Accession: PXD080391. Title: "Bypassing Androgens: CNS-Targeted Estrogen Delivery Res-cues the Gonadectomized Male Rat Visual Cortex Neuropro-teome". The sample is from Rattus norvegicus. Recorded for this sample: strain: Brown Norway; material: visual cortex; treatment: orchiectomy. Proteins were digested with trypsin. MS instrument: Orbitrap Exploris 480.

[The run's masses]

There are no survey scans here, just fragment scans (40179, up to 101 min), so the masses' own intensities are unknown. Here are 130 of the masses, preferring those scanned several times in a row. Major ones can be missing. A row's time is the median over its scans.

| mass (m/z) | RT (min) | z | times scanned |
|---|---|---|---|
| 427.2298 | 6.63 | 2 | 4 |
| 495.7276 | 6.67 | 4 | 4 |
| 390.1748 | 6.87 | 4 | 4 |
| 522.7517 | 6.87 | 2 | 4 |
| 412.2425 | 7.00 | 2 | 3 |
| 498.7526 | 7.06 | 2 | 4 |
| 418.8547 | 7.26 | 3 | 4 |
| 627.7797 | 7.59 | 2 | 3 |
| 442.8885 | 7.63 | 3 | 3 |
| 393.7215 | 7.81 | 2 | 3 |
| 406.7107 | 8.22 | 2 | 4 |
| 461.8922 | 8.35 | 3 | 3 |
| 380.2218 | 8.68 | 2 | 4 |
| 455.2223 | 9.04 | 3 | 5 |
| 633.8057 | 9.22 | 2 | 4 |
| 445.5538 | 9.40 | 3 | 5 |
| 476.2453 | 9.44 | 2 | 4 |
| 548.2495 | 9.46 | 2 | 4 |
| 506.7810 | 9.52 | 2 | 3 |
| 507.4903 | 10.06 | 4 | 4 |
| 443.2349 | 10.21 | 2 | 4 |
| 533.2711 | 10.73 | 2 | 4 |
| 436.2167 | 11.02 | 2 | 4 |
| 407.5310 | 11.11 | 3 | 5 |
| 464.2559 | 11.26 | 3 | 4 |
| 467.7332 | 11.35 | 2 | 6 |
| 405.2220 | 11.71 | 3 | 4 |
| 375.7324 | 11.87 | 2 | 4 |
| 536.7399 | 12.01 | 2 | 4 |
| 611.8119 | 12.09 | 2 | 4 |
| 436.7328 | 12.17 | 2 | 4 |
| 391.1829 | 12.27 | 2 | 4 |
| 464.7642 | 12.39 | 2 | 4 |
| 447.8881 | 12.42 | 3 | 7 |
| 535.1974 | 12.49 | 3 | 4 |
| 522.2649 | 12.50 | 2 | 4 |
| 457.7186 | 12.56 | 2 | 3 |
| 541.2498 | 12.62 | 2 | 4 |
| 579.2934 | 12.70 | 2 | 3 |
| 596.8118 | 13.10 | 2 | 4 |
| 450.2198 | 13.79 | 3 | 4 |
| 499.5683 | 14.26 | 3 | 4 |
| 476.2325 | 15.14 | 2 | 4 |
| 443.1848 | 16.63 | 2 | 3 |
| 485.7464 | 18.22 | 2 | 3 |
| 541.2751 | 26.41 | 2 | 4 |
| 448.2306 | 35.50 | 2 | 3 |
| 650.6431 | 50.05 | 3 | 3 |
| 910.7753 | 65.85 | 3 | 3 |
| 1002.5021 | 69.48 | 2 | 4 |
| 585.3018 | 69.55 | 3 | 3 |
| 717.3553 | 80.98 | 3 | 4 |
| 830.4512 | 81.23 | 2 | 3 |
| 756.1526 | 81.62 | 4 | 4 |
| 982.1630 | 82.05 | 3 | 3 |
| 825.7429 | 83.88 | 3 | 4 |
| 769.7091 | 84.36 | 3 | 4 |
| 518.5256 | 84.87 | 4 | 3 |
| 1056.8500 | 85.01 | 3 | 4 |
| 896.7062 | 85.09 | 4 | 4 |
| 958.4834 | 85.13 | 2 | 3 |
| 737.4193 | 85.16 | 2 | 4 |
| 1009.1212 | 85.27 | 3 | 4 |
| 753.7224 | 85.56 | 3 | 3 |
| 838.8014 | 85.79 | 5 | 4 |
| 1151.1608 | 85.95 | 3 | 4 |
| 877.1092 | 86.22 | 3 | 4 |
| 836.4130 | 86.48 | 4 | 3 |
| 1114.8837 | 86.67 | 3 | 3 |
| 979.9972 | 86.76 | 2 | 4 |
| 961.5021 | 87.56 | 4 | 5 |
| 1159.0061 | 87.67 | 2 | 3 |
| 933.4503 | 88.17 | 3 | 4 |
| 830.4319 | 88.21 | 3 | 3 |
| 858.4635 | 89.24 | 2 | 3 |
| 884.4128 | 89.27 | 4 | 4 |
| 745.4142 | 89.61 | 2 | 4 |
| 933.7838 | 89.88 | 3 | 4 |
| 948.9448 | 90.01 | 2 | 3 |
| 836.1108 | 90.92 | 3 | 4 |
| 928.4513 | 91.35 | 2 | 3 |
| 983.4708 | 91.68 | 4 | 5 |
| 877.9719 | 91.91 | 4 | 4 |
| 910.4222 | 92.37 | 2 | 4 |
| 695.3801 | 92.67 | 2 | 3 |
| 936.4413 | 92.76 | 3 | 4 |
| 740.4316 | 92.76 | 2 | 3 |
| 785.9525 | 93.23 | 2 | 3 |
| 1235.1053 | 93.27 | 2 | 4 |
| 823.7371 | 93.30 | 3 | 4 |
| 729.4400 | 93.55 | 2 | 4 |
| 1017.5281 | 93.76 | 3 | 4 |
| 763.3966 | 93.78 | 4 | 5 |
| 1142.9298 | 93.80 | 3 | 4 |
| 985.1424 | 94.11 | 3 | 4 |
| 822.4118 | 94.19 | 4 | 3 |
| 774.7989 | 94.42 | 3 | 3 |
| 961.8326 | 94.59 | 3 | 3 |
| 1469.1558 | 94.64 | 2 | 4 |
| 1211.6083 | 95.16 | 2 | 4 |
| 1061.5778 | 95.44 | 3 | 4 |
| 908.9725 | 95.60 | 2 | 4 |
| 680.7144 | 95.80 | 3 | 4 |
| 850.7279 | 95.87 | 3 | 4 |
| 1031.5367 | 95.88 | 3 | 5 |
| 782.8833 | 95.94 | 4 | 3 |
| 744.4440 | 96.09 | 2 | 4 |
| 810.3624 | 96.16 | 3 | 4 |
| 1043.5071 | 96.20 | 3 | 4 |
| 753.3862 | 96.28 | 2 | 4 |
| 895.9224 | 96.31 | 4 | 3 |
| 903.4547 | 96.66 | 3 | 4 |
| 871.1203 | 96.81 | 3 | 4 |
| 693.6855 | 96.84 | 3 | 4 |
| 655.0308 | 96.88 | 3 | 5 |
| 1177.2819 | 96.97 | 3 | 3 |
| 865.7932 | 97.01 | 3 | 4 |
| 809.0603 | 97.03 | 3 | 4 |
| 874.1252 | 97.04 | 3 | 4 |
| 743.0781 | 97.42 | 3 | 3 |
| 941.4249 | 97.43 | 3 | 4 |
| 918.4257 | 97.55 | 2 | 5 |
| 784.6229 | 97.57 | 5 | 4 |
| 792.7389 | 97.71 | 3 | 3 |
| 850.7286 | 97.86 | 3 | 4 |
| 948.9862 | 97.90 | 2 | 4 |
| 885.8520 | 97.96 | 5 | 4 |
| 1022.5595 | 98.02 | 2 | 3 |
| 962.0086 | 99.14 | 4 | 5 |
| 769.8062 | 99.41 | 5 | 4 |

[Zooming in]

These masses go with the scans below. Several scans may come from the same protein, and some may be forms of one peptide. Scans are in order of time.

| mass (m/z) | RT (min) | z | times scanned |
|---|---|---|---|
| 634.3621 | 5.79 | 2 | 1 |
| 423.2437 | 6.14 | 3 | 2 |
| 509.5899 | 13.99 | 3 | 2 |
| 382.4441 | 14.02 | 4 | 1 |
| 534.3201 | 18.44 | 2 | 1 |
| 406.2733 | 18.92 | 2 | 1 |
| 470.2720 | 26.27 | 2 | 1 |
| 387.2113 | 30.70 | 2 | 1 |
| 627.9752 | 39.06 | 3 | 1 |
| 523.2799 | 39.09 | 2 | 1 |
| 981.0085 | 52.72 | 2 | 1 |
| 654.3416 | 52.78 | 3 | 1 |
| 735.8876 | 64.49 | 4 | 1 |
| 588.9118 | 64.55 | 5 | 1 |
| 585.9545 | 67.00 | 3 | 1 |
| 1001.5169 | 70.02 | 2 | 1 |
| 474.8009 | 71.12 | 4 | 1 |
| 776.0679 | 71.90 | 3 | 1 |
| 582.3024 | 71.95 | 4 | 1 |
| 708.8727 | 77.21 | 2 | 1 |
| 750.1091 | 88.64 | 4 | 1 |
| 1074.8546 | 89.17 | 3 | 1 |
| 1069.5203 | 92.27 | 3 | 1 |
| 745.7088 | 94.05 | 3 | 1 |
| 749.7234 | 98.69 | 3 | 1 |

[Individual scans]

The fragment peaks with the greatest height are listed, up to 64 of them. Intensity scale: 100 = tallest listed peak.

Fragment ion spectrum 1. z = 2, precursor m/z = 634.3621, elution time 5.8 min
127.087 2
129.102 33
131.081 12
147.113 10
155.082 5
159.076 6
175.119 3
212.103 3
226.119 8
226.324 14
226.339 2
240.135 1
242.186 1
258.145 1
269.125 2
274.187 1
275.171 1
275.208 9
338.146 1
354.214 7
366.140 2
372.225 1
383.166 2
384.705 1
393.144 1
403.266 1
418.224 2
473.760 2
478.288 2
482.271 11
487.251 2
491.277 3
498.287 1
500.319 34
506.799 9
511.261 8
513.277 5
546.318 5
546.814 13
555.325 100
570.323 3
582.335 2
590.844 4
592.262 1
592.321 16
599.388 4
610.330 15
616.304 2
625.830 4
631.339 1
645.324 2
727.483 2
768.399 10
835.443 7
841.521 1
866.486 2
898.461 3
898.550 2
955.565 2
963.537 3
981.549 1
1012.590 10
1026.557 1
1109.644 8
Labelled peaks: 147.113 = y1 +K | 275.208 = y2 +K | 403.266 = y3 +Q | 500.319 = y4 +P | 599.388 = y5 +V | 727.483 = y6 +K | 841.521 = y7 +N | 898.550 = y8 +G | 955.565 = y9 +G | 478.288 = y9^2+ | 1012.590 = y10 +G | 506.799 = y10^2+ | 1109.644 = y11 +P | 555.325 = y11^2+ | 590.844 = y12^2+ +A | 159.076 = b2 +SA | 768.399 = b9 | 384.705 = b9^2+ | 129.102 = y1-H2O | 498.287 = y10-NH3^2+ | 546.814 = y11-NH3^2+ | 582.335 = y12-NH3^2+ | 131.081 = a2 | 127.087 = internal-PG-CO | 155.082 = internal-PG | 212.103 = internal-PGG | 226.119 = internal-PQ | 269.125 = internal-PGGG | 354.214 = internal-PQK | 383.166 = internal-PGGGN | 511.261 = internal-PGGGNK
Proposed sequence: SAPGGGNKVPQKK
How sure: 0.99
Protein: Nucleophosmin (Npm1, P13084)

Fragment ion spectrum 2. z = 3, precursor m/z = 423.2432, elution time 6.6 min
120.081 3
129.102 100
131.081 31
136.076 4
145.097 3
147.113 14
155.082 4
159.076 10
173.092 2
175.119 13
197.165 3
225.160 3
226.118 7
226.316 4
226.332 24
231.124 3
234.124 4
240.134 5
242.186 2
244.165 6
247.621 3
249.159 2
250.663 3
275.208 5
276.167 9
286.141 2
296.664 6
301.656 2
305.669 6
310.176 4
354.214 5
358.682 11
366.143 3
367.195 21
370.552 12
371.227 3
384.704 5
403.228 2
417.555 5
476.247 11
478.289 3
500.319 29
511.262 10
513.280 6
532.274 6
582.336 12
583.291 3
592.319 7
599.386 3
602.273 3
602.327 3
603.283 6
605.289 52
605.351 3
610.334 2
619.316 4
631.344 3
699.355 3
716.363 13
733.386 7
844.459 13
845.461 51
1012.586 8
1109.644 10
The same neutral mass as scan 1, in a different charge state. Shared peaks include that scan's b9^2+, y1, y2, y4, y5, y9^2+, y10 and y11.
Labelled peaks: 147.113 = y1 +K | 275.208 = y2 +K | 500.319 = y4 +PQ | 250.663 = y4^2+ | 599.386 = y5 +V | 478.289 = y9^2+ | 1012.586 = y10 +G | 1109.644 = y11 +P | 370.552 = y11^3+ | 159.076 = b2 +SA | 384.704 = b9^2+ | 129.102 = y1-H2O | 582.336 = y12-NH3^2+ | 131.081 = a2 | 226.118 = internal-APG | 354.214 = internal-PQK | 511.262 = internal-PGGGNK
Proposed sequence: SAPGGGNKVPQKK
How sure: 0.99
Protein: Nucleophosmin (Npm1, P13084)

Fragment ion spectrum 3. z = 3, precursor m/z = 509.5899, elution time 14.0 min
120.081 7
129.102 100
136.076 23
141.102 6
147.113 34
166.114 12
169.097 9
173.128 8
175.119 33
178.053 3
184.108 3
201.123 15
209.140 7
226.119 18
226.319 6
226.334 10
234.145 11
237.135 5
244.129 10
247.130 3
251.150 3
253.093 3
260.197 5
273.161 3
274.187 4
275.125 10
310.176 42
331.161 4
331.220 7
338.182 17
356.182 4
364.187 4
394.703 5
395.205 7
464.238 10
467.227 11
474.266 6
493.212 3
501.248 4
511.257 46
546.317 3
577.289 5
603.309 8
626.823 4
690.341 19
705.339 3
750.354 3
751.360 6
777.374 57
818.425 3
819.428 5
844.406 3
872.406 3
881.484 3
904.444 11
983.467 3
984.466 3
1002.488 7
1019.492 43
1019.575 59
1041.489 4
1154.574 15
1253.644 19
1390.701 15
Labelled peaks: 175.119 = y1 +R | 331.220 = y2 +R | 166.114 = y2^2+ | 273.161 = y4^2+ +VD | 394.703 = y6^2+ +QD | 577.289 = y9^2+ +LHD | 626.823 = y10^2+ +V | 275.125 = b2 +HH | 356.182 = b3-H2O | 247.130 = a2
Proposed sequence: HHVLHDQDVDRR
How sure: 0.90
Protein: 2-oxoglutarate dehydrogenase-like, mitochondrial (Ogdhl, D3ZQD3)

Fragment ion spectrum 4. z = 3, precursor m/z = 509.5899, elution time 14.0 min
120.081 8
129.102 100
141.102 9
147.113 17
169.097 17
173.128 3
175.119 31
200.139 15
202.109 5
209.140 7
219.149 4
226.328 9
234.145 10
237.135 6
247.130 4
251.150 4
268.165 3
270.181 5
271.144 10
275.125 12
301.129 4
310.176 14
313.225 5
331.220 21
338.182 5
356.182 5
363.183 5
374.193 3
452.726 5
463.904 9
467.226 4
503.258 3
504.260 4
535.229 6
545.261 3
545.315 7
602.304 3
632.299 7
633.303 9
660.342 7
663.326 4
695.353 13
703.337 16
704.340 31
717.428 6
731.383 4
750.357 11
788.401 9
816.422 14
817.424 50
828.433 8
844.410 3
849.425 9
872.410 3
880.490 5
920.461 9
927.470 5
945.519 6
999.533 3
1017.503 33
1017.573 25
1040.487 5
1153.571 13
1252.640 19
The same precursor as scan 3 and at about the same time. Shared peaks include that scan's b2, y1 and y2.
Labelled peaks: 175.119 = y1 +R | 331.220 = y2 +R | 545.315 = y4 +VD | 660.342 = y5 +D | 788.401 = y6 +Q | 1040.487 = y8 +HD | 1153.571 = y9 +L | 1252.640 = y10 +V | 695.353 = y11^2+ +H | 463.904 = y11^3+ | 275.125 = b2 +HH | 374.193 = b3 +V | 356.182 = b3-H2O | 247.130 = a2
Proposed sequence: HHVLHDQDVDRR
How sure: 0.99
Protein: 2-oxoglutarate dehydrogenase-like, mitochondrial (Ogdhl, D3ZQD3)
Likely interfering peptide: AKLAEQAER/2 at m/z 508.28, with 200.139 = b2 | 313.225 = b3 | 503.258 = y4 | 632.299 = y5 | 703.337 = y6 | 816.422 = y7

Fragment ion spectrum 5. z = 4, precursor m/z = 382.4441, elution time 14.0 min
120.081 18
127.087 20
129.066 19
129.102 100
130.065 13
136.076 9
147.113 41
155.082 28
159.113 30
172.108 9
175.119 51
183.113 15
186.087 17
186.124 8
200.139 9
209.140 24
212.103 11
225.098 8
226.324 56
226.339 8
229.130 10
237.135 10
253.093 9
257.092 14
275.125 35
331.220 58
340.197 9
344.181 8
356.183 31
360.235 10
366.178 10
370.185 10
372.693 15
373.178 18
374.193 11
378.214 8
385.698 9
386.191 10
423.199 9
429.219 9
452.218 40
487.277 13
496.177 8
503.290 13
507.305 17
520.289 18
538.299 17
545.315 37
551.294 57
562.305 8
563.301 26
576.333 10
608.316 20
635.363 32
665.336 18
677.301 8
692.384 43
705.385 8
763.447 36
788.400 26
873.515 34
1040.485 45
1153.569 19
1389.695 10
The same neutral mass as scan 3, in a different charge state and at about the same time. Recurring here: that scan's b2, y1 and y2.
Labelled peaks: 175.119 = y1 +R | 331.220 = y2 +R | 545.315 = y4 +VD | 788.400 = y6 +QD | 452.218 = y7^2+ +D | 1040.485 = y8 +H | 1153.569 = y9 +L | 1389.695 = y11 +HV | 275.125 = b2 +HH | 374.193 = b3 +V | 487.277 = b4 +L | 370.185 = b6^2+ +HD | 429.219 = y3-NH3 | 385.698 = y6-H2O^2+ | 386.191 = y6-NH3^2+ | 356.183 = b3-H2O | 366.178 = internal-LHD | 496.177 = internal-HDQD
Proposed sequence: HHVLHDQDVDRR
How sure: 0.99
Protein: 2-oxoglutarate dehydrogenase-like, mitochondrial (Ogdhl, D3ZQD3)

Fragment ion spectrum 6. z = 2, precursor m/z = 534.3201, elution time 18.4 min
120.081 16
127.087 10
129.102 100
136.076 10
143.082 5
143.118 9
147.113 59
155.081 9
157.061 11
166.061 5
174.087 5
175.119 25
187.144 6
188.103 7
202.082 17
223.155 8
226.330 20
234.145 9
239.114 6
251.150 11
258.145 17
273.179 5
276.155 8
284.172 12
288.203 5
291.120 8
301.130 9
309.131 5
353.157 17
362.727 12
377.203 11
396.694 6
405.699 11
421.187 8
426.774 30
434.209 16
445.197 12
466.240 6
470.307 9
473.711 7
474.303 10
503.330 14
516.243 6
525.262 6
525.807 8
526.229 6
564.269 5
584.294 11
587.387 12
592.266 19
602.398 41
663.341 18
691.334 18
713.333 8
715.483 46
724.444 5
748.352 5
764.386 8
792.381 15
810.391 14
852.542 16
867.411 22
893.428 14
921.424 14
Labelled peaks: 147.113 = y1 +K | 503.330 = y4 +SLR | 602.398 = y5 +V | 715.483 = y6 +L | 852.542 = y7 +H | 426.774 = y7^2+ | 353.157 = b3 +NTH | 466.240 = b4 +L | 129.102 = y1-H2O | 188.103 = a2 | 525.807 = prec-NH3^2+
Proposed sequence: NTHLVSLRK
How sure: 0.99
Protein: 2-oxoglutarate dehydrogenase-like, mitochondrial (Ogdhl, D3ZQD3)
Likely interfering peptide: RC[Carbamidomethyl]QFVTEK/2 at m/z 534.27, with 276.155 = y2 | 377.203 = y3 | 445.197 = b3 | 592.266 = b4 | 691.334 = b5 | 792.381 = b6 | 921.424 = b7

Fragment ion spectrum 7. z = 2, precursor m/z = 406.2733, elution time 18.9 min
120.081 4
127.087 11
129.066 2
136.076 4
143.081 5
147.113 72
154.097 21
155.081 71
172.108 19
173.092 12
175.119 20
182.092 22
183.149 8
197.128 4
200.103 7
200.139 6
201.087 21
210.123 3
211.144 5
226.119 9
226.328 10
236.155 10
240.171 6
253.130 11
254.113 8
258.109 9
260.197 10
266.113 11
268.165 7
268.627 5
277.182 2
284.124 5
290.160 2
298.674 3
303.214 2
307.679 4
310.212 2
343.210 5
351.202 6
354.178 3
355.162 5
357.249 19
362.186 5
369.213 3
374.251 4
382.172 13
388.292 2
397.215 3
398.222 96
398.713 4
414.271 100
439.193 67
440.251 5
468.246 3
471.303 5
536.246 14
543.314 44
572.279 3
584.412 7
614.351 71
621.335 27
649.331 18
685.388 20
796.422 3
Labelled peaks: 147.113 = y1 +K | 388.292 = y3 +LK | 584.412 = y5 +PV | 210.123 = b2-H2O | 200.139 = a2
Proposed sequence: QVPVLKK
How sure: 0.90
Protein: 2-oxoglutarate dehydrogenase-like, mitochondrial (Ogdhl, D3ZQD3)
Likely interfering peptide: QAAEGPLK/2 at m/z 407.23, with 200.103 = b2 | 260.197 = y2 | 357.249 = y3 | 414.271 = y4 | 543.314 = y5 | 614.351 = y6 | 685.388 = y7

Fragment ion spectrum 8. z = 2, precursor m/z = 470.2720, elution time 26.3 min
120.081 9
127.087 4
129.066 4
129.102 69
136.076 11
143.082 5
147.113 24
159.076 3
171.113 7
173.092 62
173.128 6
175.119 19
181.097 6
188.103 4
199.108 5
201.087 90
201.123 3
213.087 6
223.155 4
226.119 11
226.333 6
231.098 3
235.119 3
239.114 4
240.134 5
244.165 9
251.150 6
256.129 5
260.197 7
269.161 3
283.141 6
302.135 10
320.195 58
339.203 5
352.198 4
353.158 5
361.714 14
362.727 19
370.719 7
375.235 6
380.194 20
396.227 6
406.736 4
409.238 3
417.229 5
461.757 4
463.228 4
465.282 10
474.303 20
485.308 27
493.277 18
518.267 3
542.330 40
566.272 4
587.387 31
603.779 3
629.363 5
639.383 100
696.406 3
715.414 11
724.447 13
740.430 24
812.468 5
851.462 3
Compared with scan 6, the neutral mass is about 128.10 Da lighter. The peaks in common include that scan's b3. Shifted by that mass, divided by the ion's charge: that scan's y4 to 375.235 (y3 here), y5 to 474.303 (y4 here), y6 to 587.387 (y5 here), y7 to 724.447 (y6 here), y7^2+ to 362.727 (y6^2+ here).
Labelled peaks: 175.119 = y1 +R | 375.235 = y3 +SL | 474.303 = y4 +V | 587.387 = y5 +L | 724.447 = y6 +H | 362.727 = y6^2+ | 353.158 = b3 +NTH | 188.103 = a2 | 461.757 = prec-NH3^2+
Proposed sequence: NTHLVSLR
How sure: 0.90
Protein: 2-oxoglutarate dehydrogenase-like, mitochondrial (Ogdhl, D3ZQD3)
Likely interfering peptide: AETPGPQIK/2 at m/z 470.76, with 147.113 = y1 | 201.087 = b2 | 260.197 = y2 | 302.135 = b3 | 485.308 = y4 | 542.330 = y5 | 639.383 = y6 | 740.430 = y7

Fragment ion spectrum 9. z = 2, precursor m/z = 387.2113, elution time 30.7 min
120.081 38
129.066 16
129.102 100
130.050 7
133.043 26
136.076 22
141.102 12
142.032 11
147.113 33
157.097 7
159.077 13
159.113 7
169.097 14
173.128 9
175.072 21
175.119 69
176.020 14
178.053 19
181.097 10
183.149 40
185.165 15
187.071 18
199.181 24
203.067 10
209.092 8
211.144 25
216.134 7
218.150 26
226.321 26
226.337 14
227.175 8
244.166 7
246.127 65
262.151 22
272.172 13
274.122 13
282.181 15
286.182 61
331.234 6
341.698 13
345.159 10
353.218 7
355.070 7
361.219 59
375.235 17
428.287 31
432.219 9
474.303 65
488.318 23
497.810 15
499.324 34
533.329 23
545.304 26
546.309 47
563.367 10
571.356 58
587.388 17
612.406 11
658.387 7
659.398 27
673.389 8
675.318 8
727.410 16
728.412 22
Labelled peaks: 175.119 = y1 +R | 474.303 = y4 +SIV | 571.356 = y5 +P | 286.182 = y5^2+ | 203.067 = b2 +SD | 175.072 = a2
Proposed sequence: SDPSIVR
How sure: 0.40
Also possible: SDPVSLR (0.05)
Likely interfering peptide: C[Carbamidomethyl]LAALPK/2 at m/z 386.72, with 147.113 = y1 | 244.166 = y2 | 274.122 = b2 | 345.159 = b3 | 428.287 = y4 | 499.324 = y5 | 612.406 = y6

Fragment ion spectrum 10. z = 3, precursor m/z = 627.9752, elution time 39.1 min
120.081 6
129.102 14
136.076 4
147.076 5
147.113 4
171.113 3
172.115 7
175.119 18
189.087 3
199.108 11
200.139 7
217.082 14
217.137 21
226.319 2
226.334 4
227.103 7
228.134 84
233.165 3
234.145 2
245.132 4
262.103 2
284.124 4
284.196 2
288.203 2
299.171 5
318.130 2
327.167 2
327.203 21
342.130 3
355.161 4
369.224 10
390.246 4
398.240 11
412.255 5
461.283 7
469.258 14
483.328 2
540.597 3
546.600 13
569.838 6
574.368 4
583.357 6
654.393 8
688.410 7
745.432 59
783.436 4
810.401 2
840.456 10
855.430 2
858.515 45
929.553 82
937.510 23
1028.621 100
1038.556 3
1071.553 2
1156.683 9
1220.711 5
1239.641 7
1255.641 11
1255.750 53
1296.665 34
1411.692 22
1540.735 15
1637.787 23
Labelled peaks: 175.119 = y1 +R | 1071.553 = y9 | 1239.641 = y11 +PA | 1296.665 = y12 +G | 1411.692 = y13 +D | 1540.735 = y14 +E | 1637.787 = y15 +P | 546.600 = y15^3+ | 245.132 = b2 +MI | 855.430 = y7-NH3 | 217.137 = a2
Proposed sequence: MIPEDGPAAQSPERVER
How sure: 0.90
Protein: 2-oxoglutarate dehydrogenase-like, mitochondrial (Ogdhl, D3ZQD3)
Likely interfering peptide: VQVALGNIASKR/2 at m/z 628.38, with 228.134 = b2 | 327.203 = b3 | 390.246 = y3 | 398.240 = b4 | 461.283 = y4 | 574.368 = y5 | 688.410 = y6 | 745.432 = y7 | 858.515 = y8 | 929.553 = y9 | 1028.621 = y10 | 1156.683 = y11

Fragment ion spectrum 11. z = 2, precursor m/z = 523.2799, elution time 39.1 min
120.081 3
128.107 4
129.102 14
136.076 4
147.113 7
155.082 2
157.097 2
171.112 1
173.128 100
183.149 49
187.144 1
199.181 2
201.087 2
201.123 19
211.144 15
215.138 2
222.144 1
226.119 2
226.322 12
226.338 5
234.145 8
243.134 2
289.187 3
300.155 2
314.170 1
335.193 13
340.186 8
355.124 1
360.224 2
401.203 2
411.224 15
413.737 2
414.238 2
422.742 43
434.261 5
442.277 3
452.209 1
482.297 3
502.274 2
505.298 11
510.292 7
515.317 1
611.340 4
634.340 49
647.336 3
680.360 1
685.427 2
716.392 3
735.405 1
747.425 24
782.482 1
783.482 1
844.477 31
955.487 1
Labelled peaks: 147.113 = y1 +K | 289.187 = y3 +AA | 360.224 = y4 +A | 716.392 = y7 +ENL | 201.123 = b2 +SL | 129.102 = y1-H2O | 173.128 = a2
Proposed sequence: SLEENLAAAK
How sure: 0.99
Protein: Leucine zipper transcription factor-like protein 1 (Lztfl1, Q562C6)

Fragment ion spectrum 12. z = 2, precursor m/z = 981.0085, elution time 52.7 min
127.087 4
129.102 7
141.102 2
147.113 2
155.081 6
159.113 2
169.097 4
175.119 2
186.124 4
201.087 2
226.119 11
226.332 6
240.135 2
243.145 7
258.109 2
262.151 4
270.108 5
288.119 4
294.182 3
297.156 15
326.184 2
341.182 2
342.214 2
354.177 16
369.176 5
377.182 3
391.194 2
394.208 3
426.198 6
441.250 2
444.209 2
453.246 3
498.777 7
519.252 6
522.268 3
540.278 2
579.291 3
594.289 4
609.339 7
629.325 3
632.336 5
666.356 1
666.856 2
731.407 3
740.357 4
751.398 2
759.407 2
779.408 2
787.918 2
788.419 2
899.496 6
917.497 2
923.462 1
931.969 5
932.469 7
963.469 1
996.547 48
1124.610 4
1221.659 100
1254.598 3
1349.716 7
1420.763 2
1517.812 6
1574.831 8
Labelled peaks: 175.119 = y1 +R | 262.151 = y2 +S | 391.194 = y3 +E | 519.252 = y4 +Q | 632.336 = y5 +I | 731.407 = y6 +V | 899.496 = y8 +PA | 996.547 = y9 +P | 498.777 = y9^2+ | 1124.610 = y10 +Q | 1221.659 = y11 +P | 1349.716 = y12 +Q | 1420.763 = y13 +A | 1517.812 = y14 +P | 759.407 = y14^2+ | 1574.831 = y15 +G | 787.918 = y15^2+ | 201.087 = b2 +EA | 288.119 = b3 +S | 444.209 = b5 +VG | 740.357 = b8 +PAQ | 666.356 = y12-H2O^2+ | 779.408 = y15-NH3^2+ | 270.108 = b3-H2O | 369.176 = b4-H2O | 426.198 = b5-H2O | 594.289 = b7-H2O | 127.087 = internal-GP-CO | 141.102 = internal-PA-CO | 155.081 = internal-GP | 169.097 = internal-PA | 226.119 = internal-QP | 258.109 = internal-QE | 297.156 = internal-PAQ | 341.182 = internal-SVGP | 354.177 = internal-QPQ | 394.208 = internal-PAQP | 522.268 = internal-PAQPQ | 666.856 = y12-H2O^2+ iso1 | 788.419 = y15^2+ iso1
Proposed sequence: EASVGPAQPQPPAVIQESR
How sure: 0.99
Protein: 2-oxoglutarate dehydrogenase-like, mitochondrial (Ogdhl, D3ZQD3)

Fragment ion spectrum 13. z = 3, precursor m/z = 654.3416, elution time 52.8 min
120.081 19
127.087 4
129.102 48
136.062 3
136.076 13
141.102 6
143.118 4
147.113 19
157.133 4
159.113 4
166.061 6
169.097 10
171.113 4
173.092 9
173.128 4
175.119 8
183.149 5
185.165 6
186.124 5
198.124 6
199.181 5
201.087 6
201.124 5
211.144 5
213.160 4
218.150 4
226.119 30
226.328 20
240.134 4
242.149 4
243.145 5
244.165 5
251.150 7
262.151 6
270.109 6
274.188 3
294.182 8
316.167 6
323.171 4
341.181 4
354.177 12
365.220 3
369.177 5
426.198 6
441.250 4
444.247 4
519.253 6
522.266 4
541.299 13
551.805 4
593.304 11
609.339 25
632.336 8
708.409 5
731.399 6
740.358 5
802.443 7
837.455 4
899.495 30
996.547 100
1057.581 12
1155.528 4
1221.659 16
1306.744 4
Same neutral mass as scan 12, in a different charge state and at about the same time. Recurring here: that scan's y1, y2, y4, y5, y6, y8, y9 and y11.
Labelled peaks: 175.119 = y1 +R | 262.151 = y2 +S | 519.253 = y4 +QE | 632.336 = y5 +I | 731.399 = y6 +V | 802.443 = y7 +A | 899.495 = y8 +P | 996.547 = y9 +P | 1221.659 = y11 +PQ | 837.455 = y16^2+ | 201.087 = b2 +EA | 740.358 = b8 | 441.250 = y8-H2O^2+ | 270.109 = b3-H2O | 369.177 = b4-H2O | 426.198 = b5-H2O | 173.092 = a2 | 226.119 = internal-GPA | 323.171 = internal-PQP | 341.181 = internal-SVGP | 354.177 = internal-QPQ | 365.220 = internal-PPAV | 522.266 = internal-PAQPQ
Proposed sequence: EASVGPAQPQPPAVIQESR
How sure: 0.99
Protein: 2-oxoglutarate dehydrogenase-like, mitochondrial (Ogdhl, D3ZQD3)

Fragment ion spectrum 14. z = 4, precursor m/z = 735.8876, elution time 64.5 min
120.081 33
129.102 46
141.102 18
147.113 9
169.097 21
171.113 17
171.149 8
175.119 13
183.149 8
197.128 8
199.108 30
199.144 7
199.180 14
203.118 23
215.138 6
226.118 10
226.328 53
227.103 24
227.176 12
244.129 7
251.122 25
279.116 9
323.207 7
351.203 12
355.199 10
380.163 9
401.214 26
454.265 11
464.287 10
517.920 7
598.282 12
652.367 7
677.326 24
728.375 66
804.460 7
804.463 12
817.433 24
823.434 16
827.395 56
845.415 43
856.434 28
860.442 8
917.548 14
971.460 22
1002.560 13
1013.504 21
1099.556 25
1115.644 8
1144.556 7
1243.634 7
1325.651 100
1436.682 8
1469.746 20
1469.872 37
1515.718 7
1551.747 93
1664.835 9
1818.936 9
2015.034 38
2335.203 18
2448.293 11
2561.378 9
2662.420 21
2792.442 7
Labelled peaks: 147.113 = y1 +K | 2335.203 = y22 | 2448.293 = y23 +L | 2561.378 = y24 +L | 2662.420 = y25 +T | 279.116 = b2 +FM | 380.163 = b3 +T | 129.102 = y1-H2O | 244.129 = y2-NH3 | 401.214 = y4-H2O | 251.122 = a2 | 120.081 = imm. F
Proposed sequence: FMTLLGHSRPIWYVGREPAAAPATGNK
How sure: 0.60
Protein: 2-oxoglutarate dehydrogenase-like, mitochondrial (Ogdhl, D3ZQD3), if the peptide is right

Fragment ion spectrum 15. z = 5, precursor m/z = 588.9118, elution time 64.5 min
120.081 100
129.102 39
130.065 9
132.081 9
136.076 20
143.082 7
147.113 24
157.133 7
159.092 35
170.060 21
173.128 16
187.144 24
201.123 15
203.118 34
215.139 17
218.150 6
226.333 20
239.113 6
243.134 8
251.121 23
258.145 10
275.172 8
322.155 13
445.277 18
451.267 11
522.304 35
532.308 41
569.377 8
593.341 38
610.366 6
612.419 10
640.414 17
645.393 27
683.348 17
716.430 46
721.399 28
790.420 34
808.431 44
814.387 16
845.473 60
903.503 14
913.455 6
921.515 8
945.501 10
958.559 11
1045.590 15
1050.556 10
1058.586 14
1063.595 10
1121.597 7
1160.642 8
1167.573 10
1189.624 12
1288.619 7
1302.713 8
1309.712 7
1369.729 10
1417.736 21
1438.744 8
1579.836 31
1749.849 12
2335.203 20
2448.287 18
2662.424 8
Labelled peaks: 147.113 = y1 +K | 2335.203 = y22 | 2448.287 = y23 +L | 2662.424 = y25 +TL | 129.102 = y1-H2O | 251.121 = a2 | 120.081 = imm. F | 136.076 = imm. Y | 159.092 = imm. W
Proposed sequence: FMTLLGHSRPIWYVGREPAAAPATGNK
How sure: 0.60
Protein: 2-oxoglutarate dehydrogenase-like, mitochondrial (Ogdhl, D3ZQD3), if the peptide is right

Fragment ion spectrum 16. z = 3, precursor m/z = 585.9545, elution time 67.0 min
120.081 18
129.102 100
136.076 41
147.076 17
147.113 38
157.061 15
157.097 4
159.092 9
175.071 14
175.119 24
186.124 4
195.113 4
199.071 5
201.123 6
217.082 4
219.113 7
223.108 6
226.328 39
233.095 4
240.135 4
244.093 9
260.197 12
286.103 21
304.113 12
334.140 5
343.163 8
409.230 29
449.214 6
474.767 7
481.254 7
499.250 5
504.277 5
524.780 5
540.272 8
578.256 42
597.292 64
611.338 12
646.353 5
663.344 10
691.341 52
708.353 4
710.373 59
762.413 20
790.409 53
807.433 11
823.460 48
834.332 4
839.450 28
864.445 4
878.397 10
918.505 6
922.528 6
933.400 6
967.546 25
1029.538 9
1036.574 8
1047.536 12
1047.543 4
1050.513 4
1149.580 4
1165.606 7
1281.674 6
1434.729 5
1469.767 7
Labelled peaks: 175.119 = y1 +R | 409.230 = y3 +PH | 540.272 = y4 +M | 597.292 = y5 +G | 710.373 = y6 +L | 823.460 = y7 +I | 922.528 = y8 +V | 1036.574 = y9 +N | 1165.606 = y10 +E | 175.071 = b2 +SS | 304.113 = b3 +E | 834.332 = b8 | 933.400 = b9 +V | 1434.729 = y13-H2O | 157.061 = b2-H2O | 286.103 = b3-H2O | 147.076 = a2 | 343.163 = internal-VEN
Proposed sequence: SSEMGVENVILGMPHR
How sure: 0.99
Protein: 2-oxoglutarate dehydrogenase-like, mitochondrial (Ogdhl, D3ZQD3)
Likely interfering peptide: RYEEIVKEVSTYIK/3 at m/z 586.32, with 147.113 = y1 | 260.197 = y2 | 449.214 = b3 | 578.256 = b4 | 611.338 = y5 | 691.341 = b5 | 790.409 = b6 | 839.450 = y7 | 918.505 = b7 | 967.546 = y8 | 1047.543 = b8

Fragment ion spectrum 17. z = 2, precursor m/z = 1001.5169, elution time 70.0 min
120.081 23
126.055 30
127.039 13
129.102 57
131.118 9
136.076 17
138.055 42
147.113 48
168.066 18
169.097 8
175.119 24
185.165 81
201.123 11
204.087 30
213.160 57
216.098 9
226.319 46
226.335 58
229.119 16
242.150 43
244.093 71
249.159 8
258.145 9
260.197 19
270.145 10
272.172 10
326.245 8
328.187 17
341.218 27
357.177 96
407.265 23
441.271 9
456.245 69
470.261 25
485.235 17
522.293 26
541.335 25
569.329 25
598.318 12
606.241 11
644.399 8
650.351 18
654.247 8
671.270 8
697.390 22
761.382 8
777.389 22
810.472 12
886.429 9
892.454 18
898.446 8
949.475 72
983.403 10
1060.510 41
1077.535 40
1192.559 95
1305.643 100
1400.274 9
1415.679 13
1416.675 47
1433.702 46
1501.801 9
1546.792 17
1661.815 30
Labelled peaks: 147.113 = y1 +K | 260.197 = y2 +I | 407.265 = y3 +F | 522.293 = y4 +D | 650.351 = y5 +Q | 892.454 = y7 +NQ | 949.475 = y8 +G | 1077.535 = y9 +Q | 1192.559 = y10 +D | 1305.643 = y11 +L | 1433.702 = y12 +Q | 1546.792 = y13 +L | 1661.815 = y14 +D | 213.160 = b2 +VL | 341.218 = b3 +Q | 456.245 = b4 +D | 569.329 = b5 +L | 697.390 = b6 +Q | 810.472 = b7 +L | 129.102 = y1-H2O | 761.382 = y6-NH3 | 1060.510 = y9-NH3 | 1416.675 = y12-NH3 | 886.429 = y15-H2O^2+ | 185.165 = a2 | 541.335 = a5 | 201.123 = internal-DL-CO | 216.098 = internal-QD-CO | 229.119 = internal-DL | 242.150 = internal-LQ | 244.093 = internal-QD | 357.177 = internal-LQD | 470.261 = internal-LQDL | 485.235 = internal-QDLQ | 120.081 = imm. F
Proposed sequence: VLQDLQLDQGNQQDFIK
How sure: 0.99
Protein: Leucine zipper transcription factor-like protein 1 (Lztfl1, Q562C6)

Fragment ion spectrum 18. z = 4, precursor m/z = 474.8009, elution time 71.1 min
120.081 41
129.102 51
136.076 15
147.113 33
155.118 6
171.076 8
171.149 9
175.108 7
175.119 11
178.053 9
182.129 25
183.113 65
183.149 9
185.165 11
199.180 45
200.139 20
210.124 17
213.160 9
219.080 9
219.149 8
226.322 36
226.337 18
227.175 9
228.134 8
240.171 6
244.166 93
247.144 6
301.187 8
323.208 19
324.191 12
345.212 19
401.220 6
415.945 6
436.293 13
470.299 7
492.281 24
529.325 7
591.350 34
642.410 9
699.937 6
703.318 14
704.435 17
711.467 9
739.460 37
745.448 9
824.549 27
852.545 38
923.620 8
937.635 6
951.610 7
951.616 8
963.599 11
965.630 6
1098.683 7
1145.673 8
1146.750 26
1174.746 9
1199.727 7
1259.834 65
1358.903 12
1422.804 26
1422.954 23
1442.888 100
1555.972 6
Labelled peaks: 147.113 = y1 +K | 244.166 = y2 +P | 345.212 = y3 +T | 492.281 = y4 +F | 591.350 = y5 +V | 704.435 = y6 +I | 1442.888 = y12 | 1555.972 = y13 +L | 228.134 = b2 +QV | 129.102 = y1-H2O | 210.124 = b2-H2O | 323.208 = b3-H2O | 324.191 = b3-NH3 | 436.293 = b4-H2O | 1174.746 = b10-H2O | 200.139 = a2 | 470.299 = prec-H2O^4+ | 529.325 = internal-PFRK | 739.460 = internal-PFRKPL | 120.081 = imm. F
Proposed sequence: QVLLPFRKPLIVFTPK
How sure: 0.99
Protein: 2-oxoglutarate dehydrogenase-like, mitochondrial (Ogdhl, D3ZQD3)

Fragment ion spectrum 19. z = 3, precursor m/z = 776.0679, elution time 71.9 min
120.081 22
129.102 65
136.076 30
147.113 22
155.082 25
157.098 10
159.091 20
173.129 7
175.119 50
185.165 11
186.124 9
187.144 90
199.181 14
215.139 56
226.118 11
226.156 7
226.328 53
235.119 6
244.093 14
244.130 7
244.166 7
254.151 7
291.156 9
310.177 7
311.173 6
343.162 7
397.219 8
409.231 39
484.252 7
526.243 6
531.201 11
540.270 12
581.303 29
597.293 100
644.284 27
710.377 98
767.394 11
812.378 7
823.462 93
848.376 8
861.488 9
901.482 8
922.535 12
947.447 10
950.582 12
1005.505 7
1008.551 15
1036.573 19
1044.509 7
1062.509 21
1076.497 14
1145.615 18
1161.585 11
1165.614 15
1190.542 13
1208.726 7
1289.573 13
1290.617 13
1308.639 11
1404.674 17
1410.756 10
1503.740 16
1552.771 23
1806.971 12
Relative to scan 16, this peptide measures about 570.34 Da heavier. The peaks in common include that scan's y3, y4, y5, y6, y7, y8, y9 and y10. Moved by the same mass: scan 16's b8 to 1404.674 (b13 here), b9 to 1503.740 (b14 here).
Labelled peaks: 175.119 = y1 +R | 409.231 = y3 +PH | 540.270 = y4 +M | 597.293 = y5 +G | 710.377 = y6 +L | 823.462 = y7 +I | 922.535 = y8 +V | 1036.573 = y9 +N | 1165.614 = y10 +E | 215.139 = b2 +TI | 1062.509 = b10 | 1161.585 = b11 +V | 1290.617 = b12 +E | 1404.674 = b13 +N | 1503.740 = b14 +V | 1044.509 = b10-H2O | 187.144 = a2 | 129.102 = internal-GV-CO | 157.098 = internal-GV | 235.119 = internal-PH | 244.093 = internal-EN | 244.130 = internal-DK | 343.162 = internal-VEN
Proposed sequence: TIIDKSSEMGVENVILGMPHR
How sure: 0.99
Protein: 2-oxoglutarate dehydrogenase-like, mitochondrial (Ogdhl, D3ZQD3)

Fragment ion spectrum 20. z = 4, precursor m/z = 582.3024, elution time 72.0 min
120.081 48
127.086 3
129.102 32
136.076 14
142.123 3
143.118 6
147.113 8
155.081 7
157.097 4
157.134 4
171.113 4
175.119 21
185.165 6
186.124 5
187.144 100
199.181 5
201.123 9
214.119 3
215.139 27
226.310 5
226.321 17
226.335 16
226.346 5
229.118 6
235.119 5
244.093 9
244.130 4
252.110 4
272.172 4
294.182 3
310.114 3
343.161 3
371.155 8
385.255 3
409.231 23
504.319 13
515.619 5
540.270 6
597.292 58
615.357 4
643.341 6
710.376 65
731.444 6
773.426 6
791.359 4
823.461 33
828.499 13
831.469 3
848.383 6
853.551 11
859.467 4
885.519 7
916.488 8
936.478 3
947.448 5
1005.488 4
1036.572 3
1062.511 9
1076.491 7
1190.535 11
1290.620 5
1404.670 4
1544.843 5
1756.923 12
Same neutral mass as scan 19, in a different charge state and at about the same time. Shared peaks include that scan's b13, y1, y3, y4, y5, y6, y7 and y9.
Labelled peaks: 175.119 = y1 +R | 409.231 = y3 +PH | 540.270 = y4 +M | 597.292 = y5 +G | 710.376 = y6 +L | 823.461 = y7 +I | 1036.572 = y9 +NV | 215.139 = b2 +TI | 1005.488 = b9 | 1062.511 = b10 +G | 1290.620 = b12 +VE | 1404.670 = b13 +N | 187.144 = a2 | 129.102 = internal-GV-CO | 143.118 = internal-LG-CO | 157.097 = internal-GV | 171.113 = internal-LG | 186.124 = internal-NV-CO | 201.123 = internal-ID-CO | 214.119 = internal-NV | 229.118 = internal-ID | 235.119 = internal-PH | 244.093 = internal-EN | 244.130 = internal-DK | 343.161 = internal-VEN
Proposed sequence: TIIDKSSEMGVENVILGMPHR
How sure: 0.99
Protein: 2-oxoglutarate dehydrogenase-like, mitochondrial (Ogdhl, D3ZQD3)
Likely interfering peptide: IAREEIFGPVQPLFK/3 at m/z 582.00, with 147.113 = y1 | 294.182 = y2 | 504.319 = y4 | 731.444 = y6 | 828.499 = y7 | 859.467 = b7 | 885.519 = y8 | 916.488 = b8

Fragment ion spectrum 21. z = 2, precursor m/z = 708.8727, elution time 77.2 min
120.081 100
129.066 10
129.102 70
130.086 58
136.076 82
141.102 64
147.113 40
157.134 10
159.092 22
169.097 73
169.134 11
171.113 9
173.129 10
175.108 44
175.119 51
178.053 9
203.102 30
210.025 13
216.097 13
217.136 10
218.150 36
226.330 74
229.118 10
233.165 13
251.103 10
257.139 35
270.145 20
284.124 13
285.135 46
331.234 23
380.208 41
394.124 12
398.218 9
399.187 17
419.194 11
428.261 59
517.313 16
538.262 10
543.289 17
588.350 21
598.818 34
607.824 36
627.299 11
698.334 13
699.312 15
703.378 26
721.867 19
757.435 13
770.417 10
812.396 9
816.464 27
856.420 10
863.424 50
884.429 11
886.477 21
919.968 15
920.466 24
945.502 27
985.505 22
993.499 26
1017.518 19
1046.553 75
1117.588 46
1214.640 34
Labelled peaks: 147.113 = y1 +K | 218.150 = y2 +A | 331.234 = y3 +L | 517.313 = y4 +W | 588.350 = y5 +A | 703.378 = y6 +D | 816.464 = y7 +L | 945.502 = y8 +E | 1046.553 = y9 +T | 1117.588 = y10 +A | 1214.640 = y11 +P | 607.824 = y11^2+ | 203.102 = b2 +TT | 129.102 = y1-H2O | 130.086 = y1-NH3 | 598.818 = y11-H2O^2+ | 175.108 = a2 | 270.145 = internal-TPA | 399.187 = internal-PATE | 627.299 = internal-PATELD | 159.092 = imm. W
Proposed sequence: TTPATELDAWLAK
How sure: 0.99
Protein: UPF0696 protein C11orf68 homolog (Bles03, Q566Q8)

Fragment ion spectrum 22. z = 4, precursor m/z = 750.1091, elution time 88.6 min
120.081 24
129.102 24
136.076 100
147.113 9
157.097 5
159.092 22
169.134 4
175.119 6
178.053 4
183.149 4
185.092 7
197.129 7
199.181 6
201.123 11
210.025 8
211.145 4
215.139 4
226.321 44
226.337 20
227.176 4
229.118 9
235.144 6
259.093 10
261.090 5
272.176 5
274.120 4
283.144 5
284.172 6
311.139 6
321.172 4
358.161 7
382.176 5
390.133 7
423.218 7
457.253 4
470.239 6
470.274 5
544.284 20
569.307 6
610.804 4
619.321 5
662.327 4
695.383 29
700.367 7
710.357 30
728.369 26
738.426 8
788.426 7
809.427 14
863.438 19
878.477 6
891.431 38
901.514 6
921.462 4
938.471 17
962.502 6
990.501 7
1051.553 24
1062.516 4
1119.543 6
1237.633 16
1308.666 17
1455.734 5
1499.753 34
Labelled peaks: 147.113 = y1 +K | 284.172 = y2 +H | 470.274 = y4 +SV | 695.383 = y6 +PQ | 809.427 = y7 +N | 938.471 = y8 +E | 1051.553 = y9 +L | 1237.633 = y10 +W | 619.321 = y10^2+ | 1308.666 = y11 +A | 1455.734 = y12 +F | 457.253 = b5 | 544.284 = b6 +S | 321.172 = b7^2+ +P | 728.369 = b8 +S | 891.431 = b9 +Y | 990.501 = b10 +V | 1119.543 = b11 +E | 129.102 = y1-H2O | 610.804 = y10-NH3^2+ | 710.357 = b8-H2O | 863.438 = a9 | 962.502 = a10 | 157.097 = internal-GV | 185.092 = internal-SP | 201.123 = internal-VE-CO | 229.118 = internal-VE | 259.093 = internal-EE | 261.090 = internal-EM | 283.144 = internal-YF-CO | 311.139 = internal-YF | 358.161 = internal-VEE | 382.176 = internal-YFA | 390.133 = internal-EEM | 120.081 = imm. F | 136.076 = imm. Y | 159.092 = imm. W
Proposed sequence: SRGGVSPSYVEEMYFAWLENPQSVHK
How sure: 0.99
Protein: 2-oxoglutarate dehydrogenase-like, mitochondrial (Ogdhl, D3ZQD3)

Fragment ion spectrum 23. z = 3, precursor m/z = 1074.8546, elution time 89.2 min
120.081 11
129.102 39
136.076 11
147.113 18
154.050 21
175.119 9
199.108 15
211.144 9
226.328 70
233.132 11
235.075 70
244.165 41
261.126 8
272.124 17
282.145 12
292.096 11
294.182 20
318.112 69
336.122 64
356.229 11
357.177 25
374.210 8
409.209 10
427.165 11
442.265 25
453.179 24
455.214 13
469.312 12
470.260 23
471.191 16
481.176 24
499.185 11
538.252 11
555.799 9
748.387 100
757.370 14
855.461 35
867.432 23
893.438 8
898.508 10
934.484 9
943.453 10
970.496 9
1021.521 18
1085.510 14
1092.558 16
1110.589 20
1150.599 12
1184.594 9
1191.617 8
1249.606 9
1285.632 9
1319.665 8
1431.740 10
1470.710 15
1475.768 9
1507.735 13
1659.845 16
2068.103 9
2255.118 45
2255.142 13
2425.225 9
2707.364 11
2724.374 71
Labelled peaks: 147.113 = y1 +K | 294.182 = y2 +F | 409.209 = y3 +D | 538.252 = y4 +E | 748.387 = y6 +PL | 934.484 = y8 +SV | 1021.521 = y9 +S | 1092.558 = y10 +A | 1191.617 = y11 +V | 1475.768 = y14 +IGN | 2255.118 = y21 | 2425.225 = y23 +GI | 2724.374 = y26 +PTT | 235.075 = b2 +SM[Oxidation] | 336.122 = b3 +T | 499.185 = b4 +Y | 129.102 = y1-H2O | 2707.364 = y26-NH3 | 272.124 = b3-CH4SO | 318.112 = b3-H2O | 481.176 = b4-H2O | 471.191 = a4 | 199.108 = internal-PT | 211.144 = internal-IP | 261.126 = internal-YP | 357.177 = internal-PTTG | 455.214 = internal-IPED | 470.260 = internal-PTTGI | 120.081 = imm. F | 136.076 = imm. Y
Proposed sequence: SM[Oxidation]TYPTTGIPEDTLSHIGNVASSVPLEDFK
How sure: 0.99
Protein: 2-oxoglutarate dehydrogenase-like, mitochondrial (Ogdhl, D3ZQD3)

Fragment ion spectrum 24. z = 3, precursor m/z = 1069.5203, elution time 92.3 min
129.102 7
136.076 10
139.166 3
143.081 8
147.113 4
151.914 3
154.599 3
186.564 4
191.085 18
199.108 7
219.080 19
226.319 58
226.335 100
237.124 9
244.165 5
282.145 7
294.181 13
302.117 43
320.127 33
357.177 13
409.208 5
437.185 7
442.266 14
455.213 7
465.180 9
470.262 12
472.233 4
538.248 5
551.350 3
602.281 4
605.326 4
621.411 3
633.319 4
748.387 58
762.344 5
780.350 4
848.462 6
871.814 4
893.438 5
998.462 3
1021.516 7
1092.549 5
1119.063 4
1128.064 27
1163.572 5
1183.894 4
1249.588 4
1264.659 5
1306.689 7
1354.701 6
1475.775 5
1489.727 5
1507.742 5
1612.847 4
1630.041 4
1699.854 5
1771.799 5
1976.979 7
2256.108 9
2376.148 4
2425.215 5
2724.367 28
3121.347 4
Compared with scan 23, this peptide measures about 16.00 Da lighter. The peaks in common include scan 23's y3, y4, y6, y9, y10, y14, y23 and y26. Moved by the same mass: scan 23's b3 to 320.127.
Labelled peaks: 147.113 = y1 +K | 294.181 = y2 +F | 409.208 = y3 +D | 538.248 = y4 +E | 748.387 = y6 +PL | 1021.516 = y9 +SSV | 1092.549 = y10 +A | 1475.775 = y14 | 1612.847 = y15 +H | 1699.854 = y16 +S | 1128.064 = y21^2+ | 2425.215 = y23 +GI | 2724.367 = y26 +PTT | 219.080 = b2 +SM | 320.127 = b3 +T | 129.102 = y1-H2O | 633.319 = y5-H2O | 1119.063 = y21-H2O^2+ | 302.117 = b3-H2O | 465.180 = b4-H2O | 191.085 = a2 | 199.108 = internal-PT | 357.177 = internal-PTTG | 455.213 = internal-IPED | 470.262 = internal-PTTGI | 602.281 = internal-PLEDF | 136.076 = imm. Y
Proposed sequence: SMTYPTTGIPEDTLSHIGNVASSVPLEDFK
How sure: 0.99
Protein: 2-oxoglutarate dehydrogenase-like, mitochondrial (Ogdhl, D3ZQD3)

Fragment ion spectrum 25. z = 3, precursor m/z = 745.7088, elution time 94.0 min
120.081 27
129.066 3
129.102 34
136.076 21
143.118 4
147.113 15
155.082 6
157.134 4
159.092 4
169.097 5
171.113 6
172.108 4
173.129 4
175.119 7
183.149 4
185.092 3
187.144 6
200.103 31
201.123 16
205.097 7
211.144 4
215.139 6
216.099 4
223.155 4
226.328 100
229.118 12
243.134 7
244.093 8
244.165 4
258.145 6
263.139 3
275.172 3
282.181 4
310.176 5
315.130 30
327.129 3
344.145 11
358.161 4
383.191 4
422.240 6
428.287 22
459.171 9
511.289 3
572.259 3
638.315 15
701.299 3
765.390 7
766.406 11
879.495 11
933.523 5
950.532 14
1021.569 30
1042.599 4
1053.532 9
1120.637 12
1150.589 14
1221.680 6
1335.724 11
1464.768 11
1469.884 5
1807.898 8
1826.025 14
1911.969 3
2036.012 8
Labelled peaks: 147.113 = y1 +K | 275.172 = y2 +Q | 422.240 = y3 +F | 638.315 = y5 +SE | 766.406 = y6 +K | 879.495 = y7 +L | 950.532 = y8 +A | 1021.569 = y9 +A | 511.289 = y9^2+ | 1120.637 = y10 +V | 1221.680 = y11 +T | 1335.724 = y12 +N | 1464.768 = y13 +E | 1807.898 = y16 +DDL | 2036.012 = y18 +DL | 200.103 = b2 +AQ | 315.130 = b3 +D | 129.102 = y1-H2O | 258.145 = y2-NH3 | 172.108 = a2 | 344.145 = internal-DLD | 358.161 = internal-DLE | 459.171 = internal-DLDD | 120.081 = imm. F
Proposed sequence: AQDLDDLENTVAALKSEFQK
How sure: 0.99
Protein: Leucine zipper transcription factor-like protein 1 (Lztfl1, Q562C6)

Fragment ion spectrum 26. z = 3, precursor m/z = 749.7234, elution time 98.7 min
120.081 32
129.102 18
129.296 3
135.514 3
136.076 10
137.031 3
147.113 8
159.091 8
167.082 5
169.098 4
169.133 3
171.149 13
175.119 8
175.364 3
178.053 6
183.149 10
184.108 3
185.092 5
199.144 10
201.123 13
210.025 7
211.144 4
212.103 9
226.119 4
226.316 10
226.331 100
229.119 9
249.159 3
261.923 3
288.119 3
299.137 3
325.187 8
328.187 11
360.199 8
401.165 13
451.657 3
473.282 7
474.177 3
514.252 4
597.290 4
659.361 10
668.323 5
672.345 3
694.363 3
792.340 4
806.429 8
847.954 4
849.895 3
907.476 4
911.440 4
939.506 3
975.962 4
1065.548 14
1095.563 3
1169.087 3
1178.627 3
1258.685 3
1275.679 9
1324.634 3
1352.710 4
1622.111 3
Labelled peaks: 175.119 = y1 +R | 360.199 = y3 +GQ | 473.282 = y4 +L | 659.361 = y5 +W | 806.429 = y6 +F | 907.476 = y7 +T | 1065.548 = y9 +GT | 1178.627 = y10 +L | 1275.679 = y11 +P | 199.144 = b2 +VV | 328.187 = b3 +E | 171.149 = a2 | 401.165 = internal-PSTD | 514.252 = internal-PSTDL | 120.081 = imm. F | 159.091 = imm. W
Proposed sequence: VVEMPSTDLPLGTTFWLGQR
How sure: 0.99
Protein: Protein kinase C-binding protein NELL2 (Nell2, Q62918)

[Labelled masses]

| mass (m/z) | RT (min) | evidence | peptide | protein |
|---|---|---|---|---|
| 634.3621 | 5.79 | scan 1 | SAPGGGNKVPQKK | Npm1 |
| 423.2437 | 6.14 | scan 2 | SAPGGGNKVPQKK | Npm1 |
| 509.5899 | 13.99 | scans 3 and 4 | HHVLHDQDVDRR | Ogdhl |
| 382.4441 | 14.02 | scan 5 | HHVLHDQDVDRR | Ogdhl |
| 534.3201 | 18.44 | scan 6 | NTHLVSLRK | Ogdhl |
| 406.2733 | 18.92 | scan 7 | QVPVLKK | Ogdhl |
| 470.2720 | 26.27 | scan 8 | NTHLVSLR | Ogdhl |
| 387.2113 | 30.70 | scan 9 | SDPSIVR (only a guess) | - |
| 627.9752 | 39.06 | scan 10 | MIPEDGPAAQSPERVER | Ogdhl |
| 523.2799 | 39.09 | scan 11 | SLEENLAAAK | Lztfl1 |
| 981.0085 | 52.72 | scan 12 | EASVGPAQPQPPAVIQESR | Ogdhl |
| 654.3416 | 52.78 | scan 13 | EASVGPAQPQPPAVIQESR | Ogdhl |
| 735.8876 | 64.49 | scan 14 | FMTLLGHSRPIWYVGREPAAAPATGNK (uncertain) | Ogdhl, if the peptide is right |
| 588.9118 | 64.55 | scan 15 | FMTLLGHSRPIWYVGREPAAAPATGNK (uncertain) | Ogdhl, if the peptide is right |
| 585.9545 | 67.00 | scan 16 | SSEMGVENVILGMPHR | Ogdhl |
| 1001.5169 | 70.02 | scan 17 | VLQDLQLDQGNQQDFIK | Lztfl1 |
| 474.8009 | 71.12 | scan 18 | QVLLPFRKPLIVFTPK | Ogdhl |
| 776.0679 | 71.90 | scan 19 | TIIDKSSEMGVENVILGMPHR | Ogdhl |
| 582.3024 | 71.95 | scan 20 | TIIDKSSEMGVENVILGMPHR | Ogdhl |
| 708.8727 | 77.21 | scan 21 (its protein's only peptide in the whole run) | TTPATELDAWLAK | Bles03 (rests on one peptide) |
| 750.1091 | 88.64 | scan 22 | SRGGVSPSYVEEMYFAWLENPQSVHK | Ogdhl |
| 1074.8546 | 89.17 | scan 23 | SM[Oxidation]TYPTTGIPEDTLSHIGNVASSVPLEDFK | Ogdhl |
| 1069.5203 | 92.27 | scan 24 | SMTYPTTGIPEDTLSHIGNVASSVPLEDFK | Ogdhl |
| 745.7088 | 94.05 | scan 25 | AQDLDDLENTVAALKSEFQK | Lztfl1 |
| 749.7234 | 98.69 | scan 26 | VVEMPSTDLPLGTTFWLGQR | Nell2 |

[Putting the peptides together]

- Scans 3, 4, 5, 6, 7, 8, 10, 12, 13, 16, 18, 19, 20, 22, 23 and 24: 11 peptides of 2-oxoglutarate dehydrogenase-like, mitochondrial (Ogdhl, D3ZQD3). These scans cover residues 43-68, 80-98, 279-299, 520-526, 588-617, 674-685, 831-846, 870-886 and 986-994 of its 1010 residues. Scans 14 and 15 may belong here too.
- Scans 11, 17 and 25: 3 peptides of Leucine zipper transcription factor-like protein 1 (Lztfl1, Q562C6). These scans cover residues 188-224 and 235-244 of its 299 residues.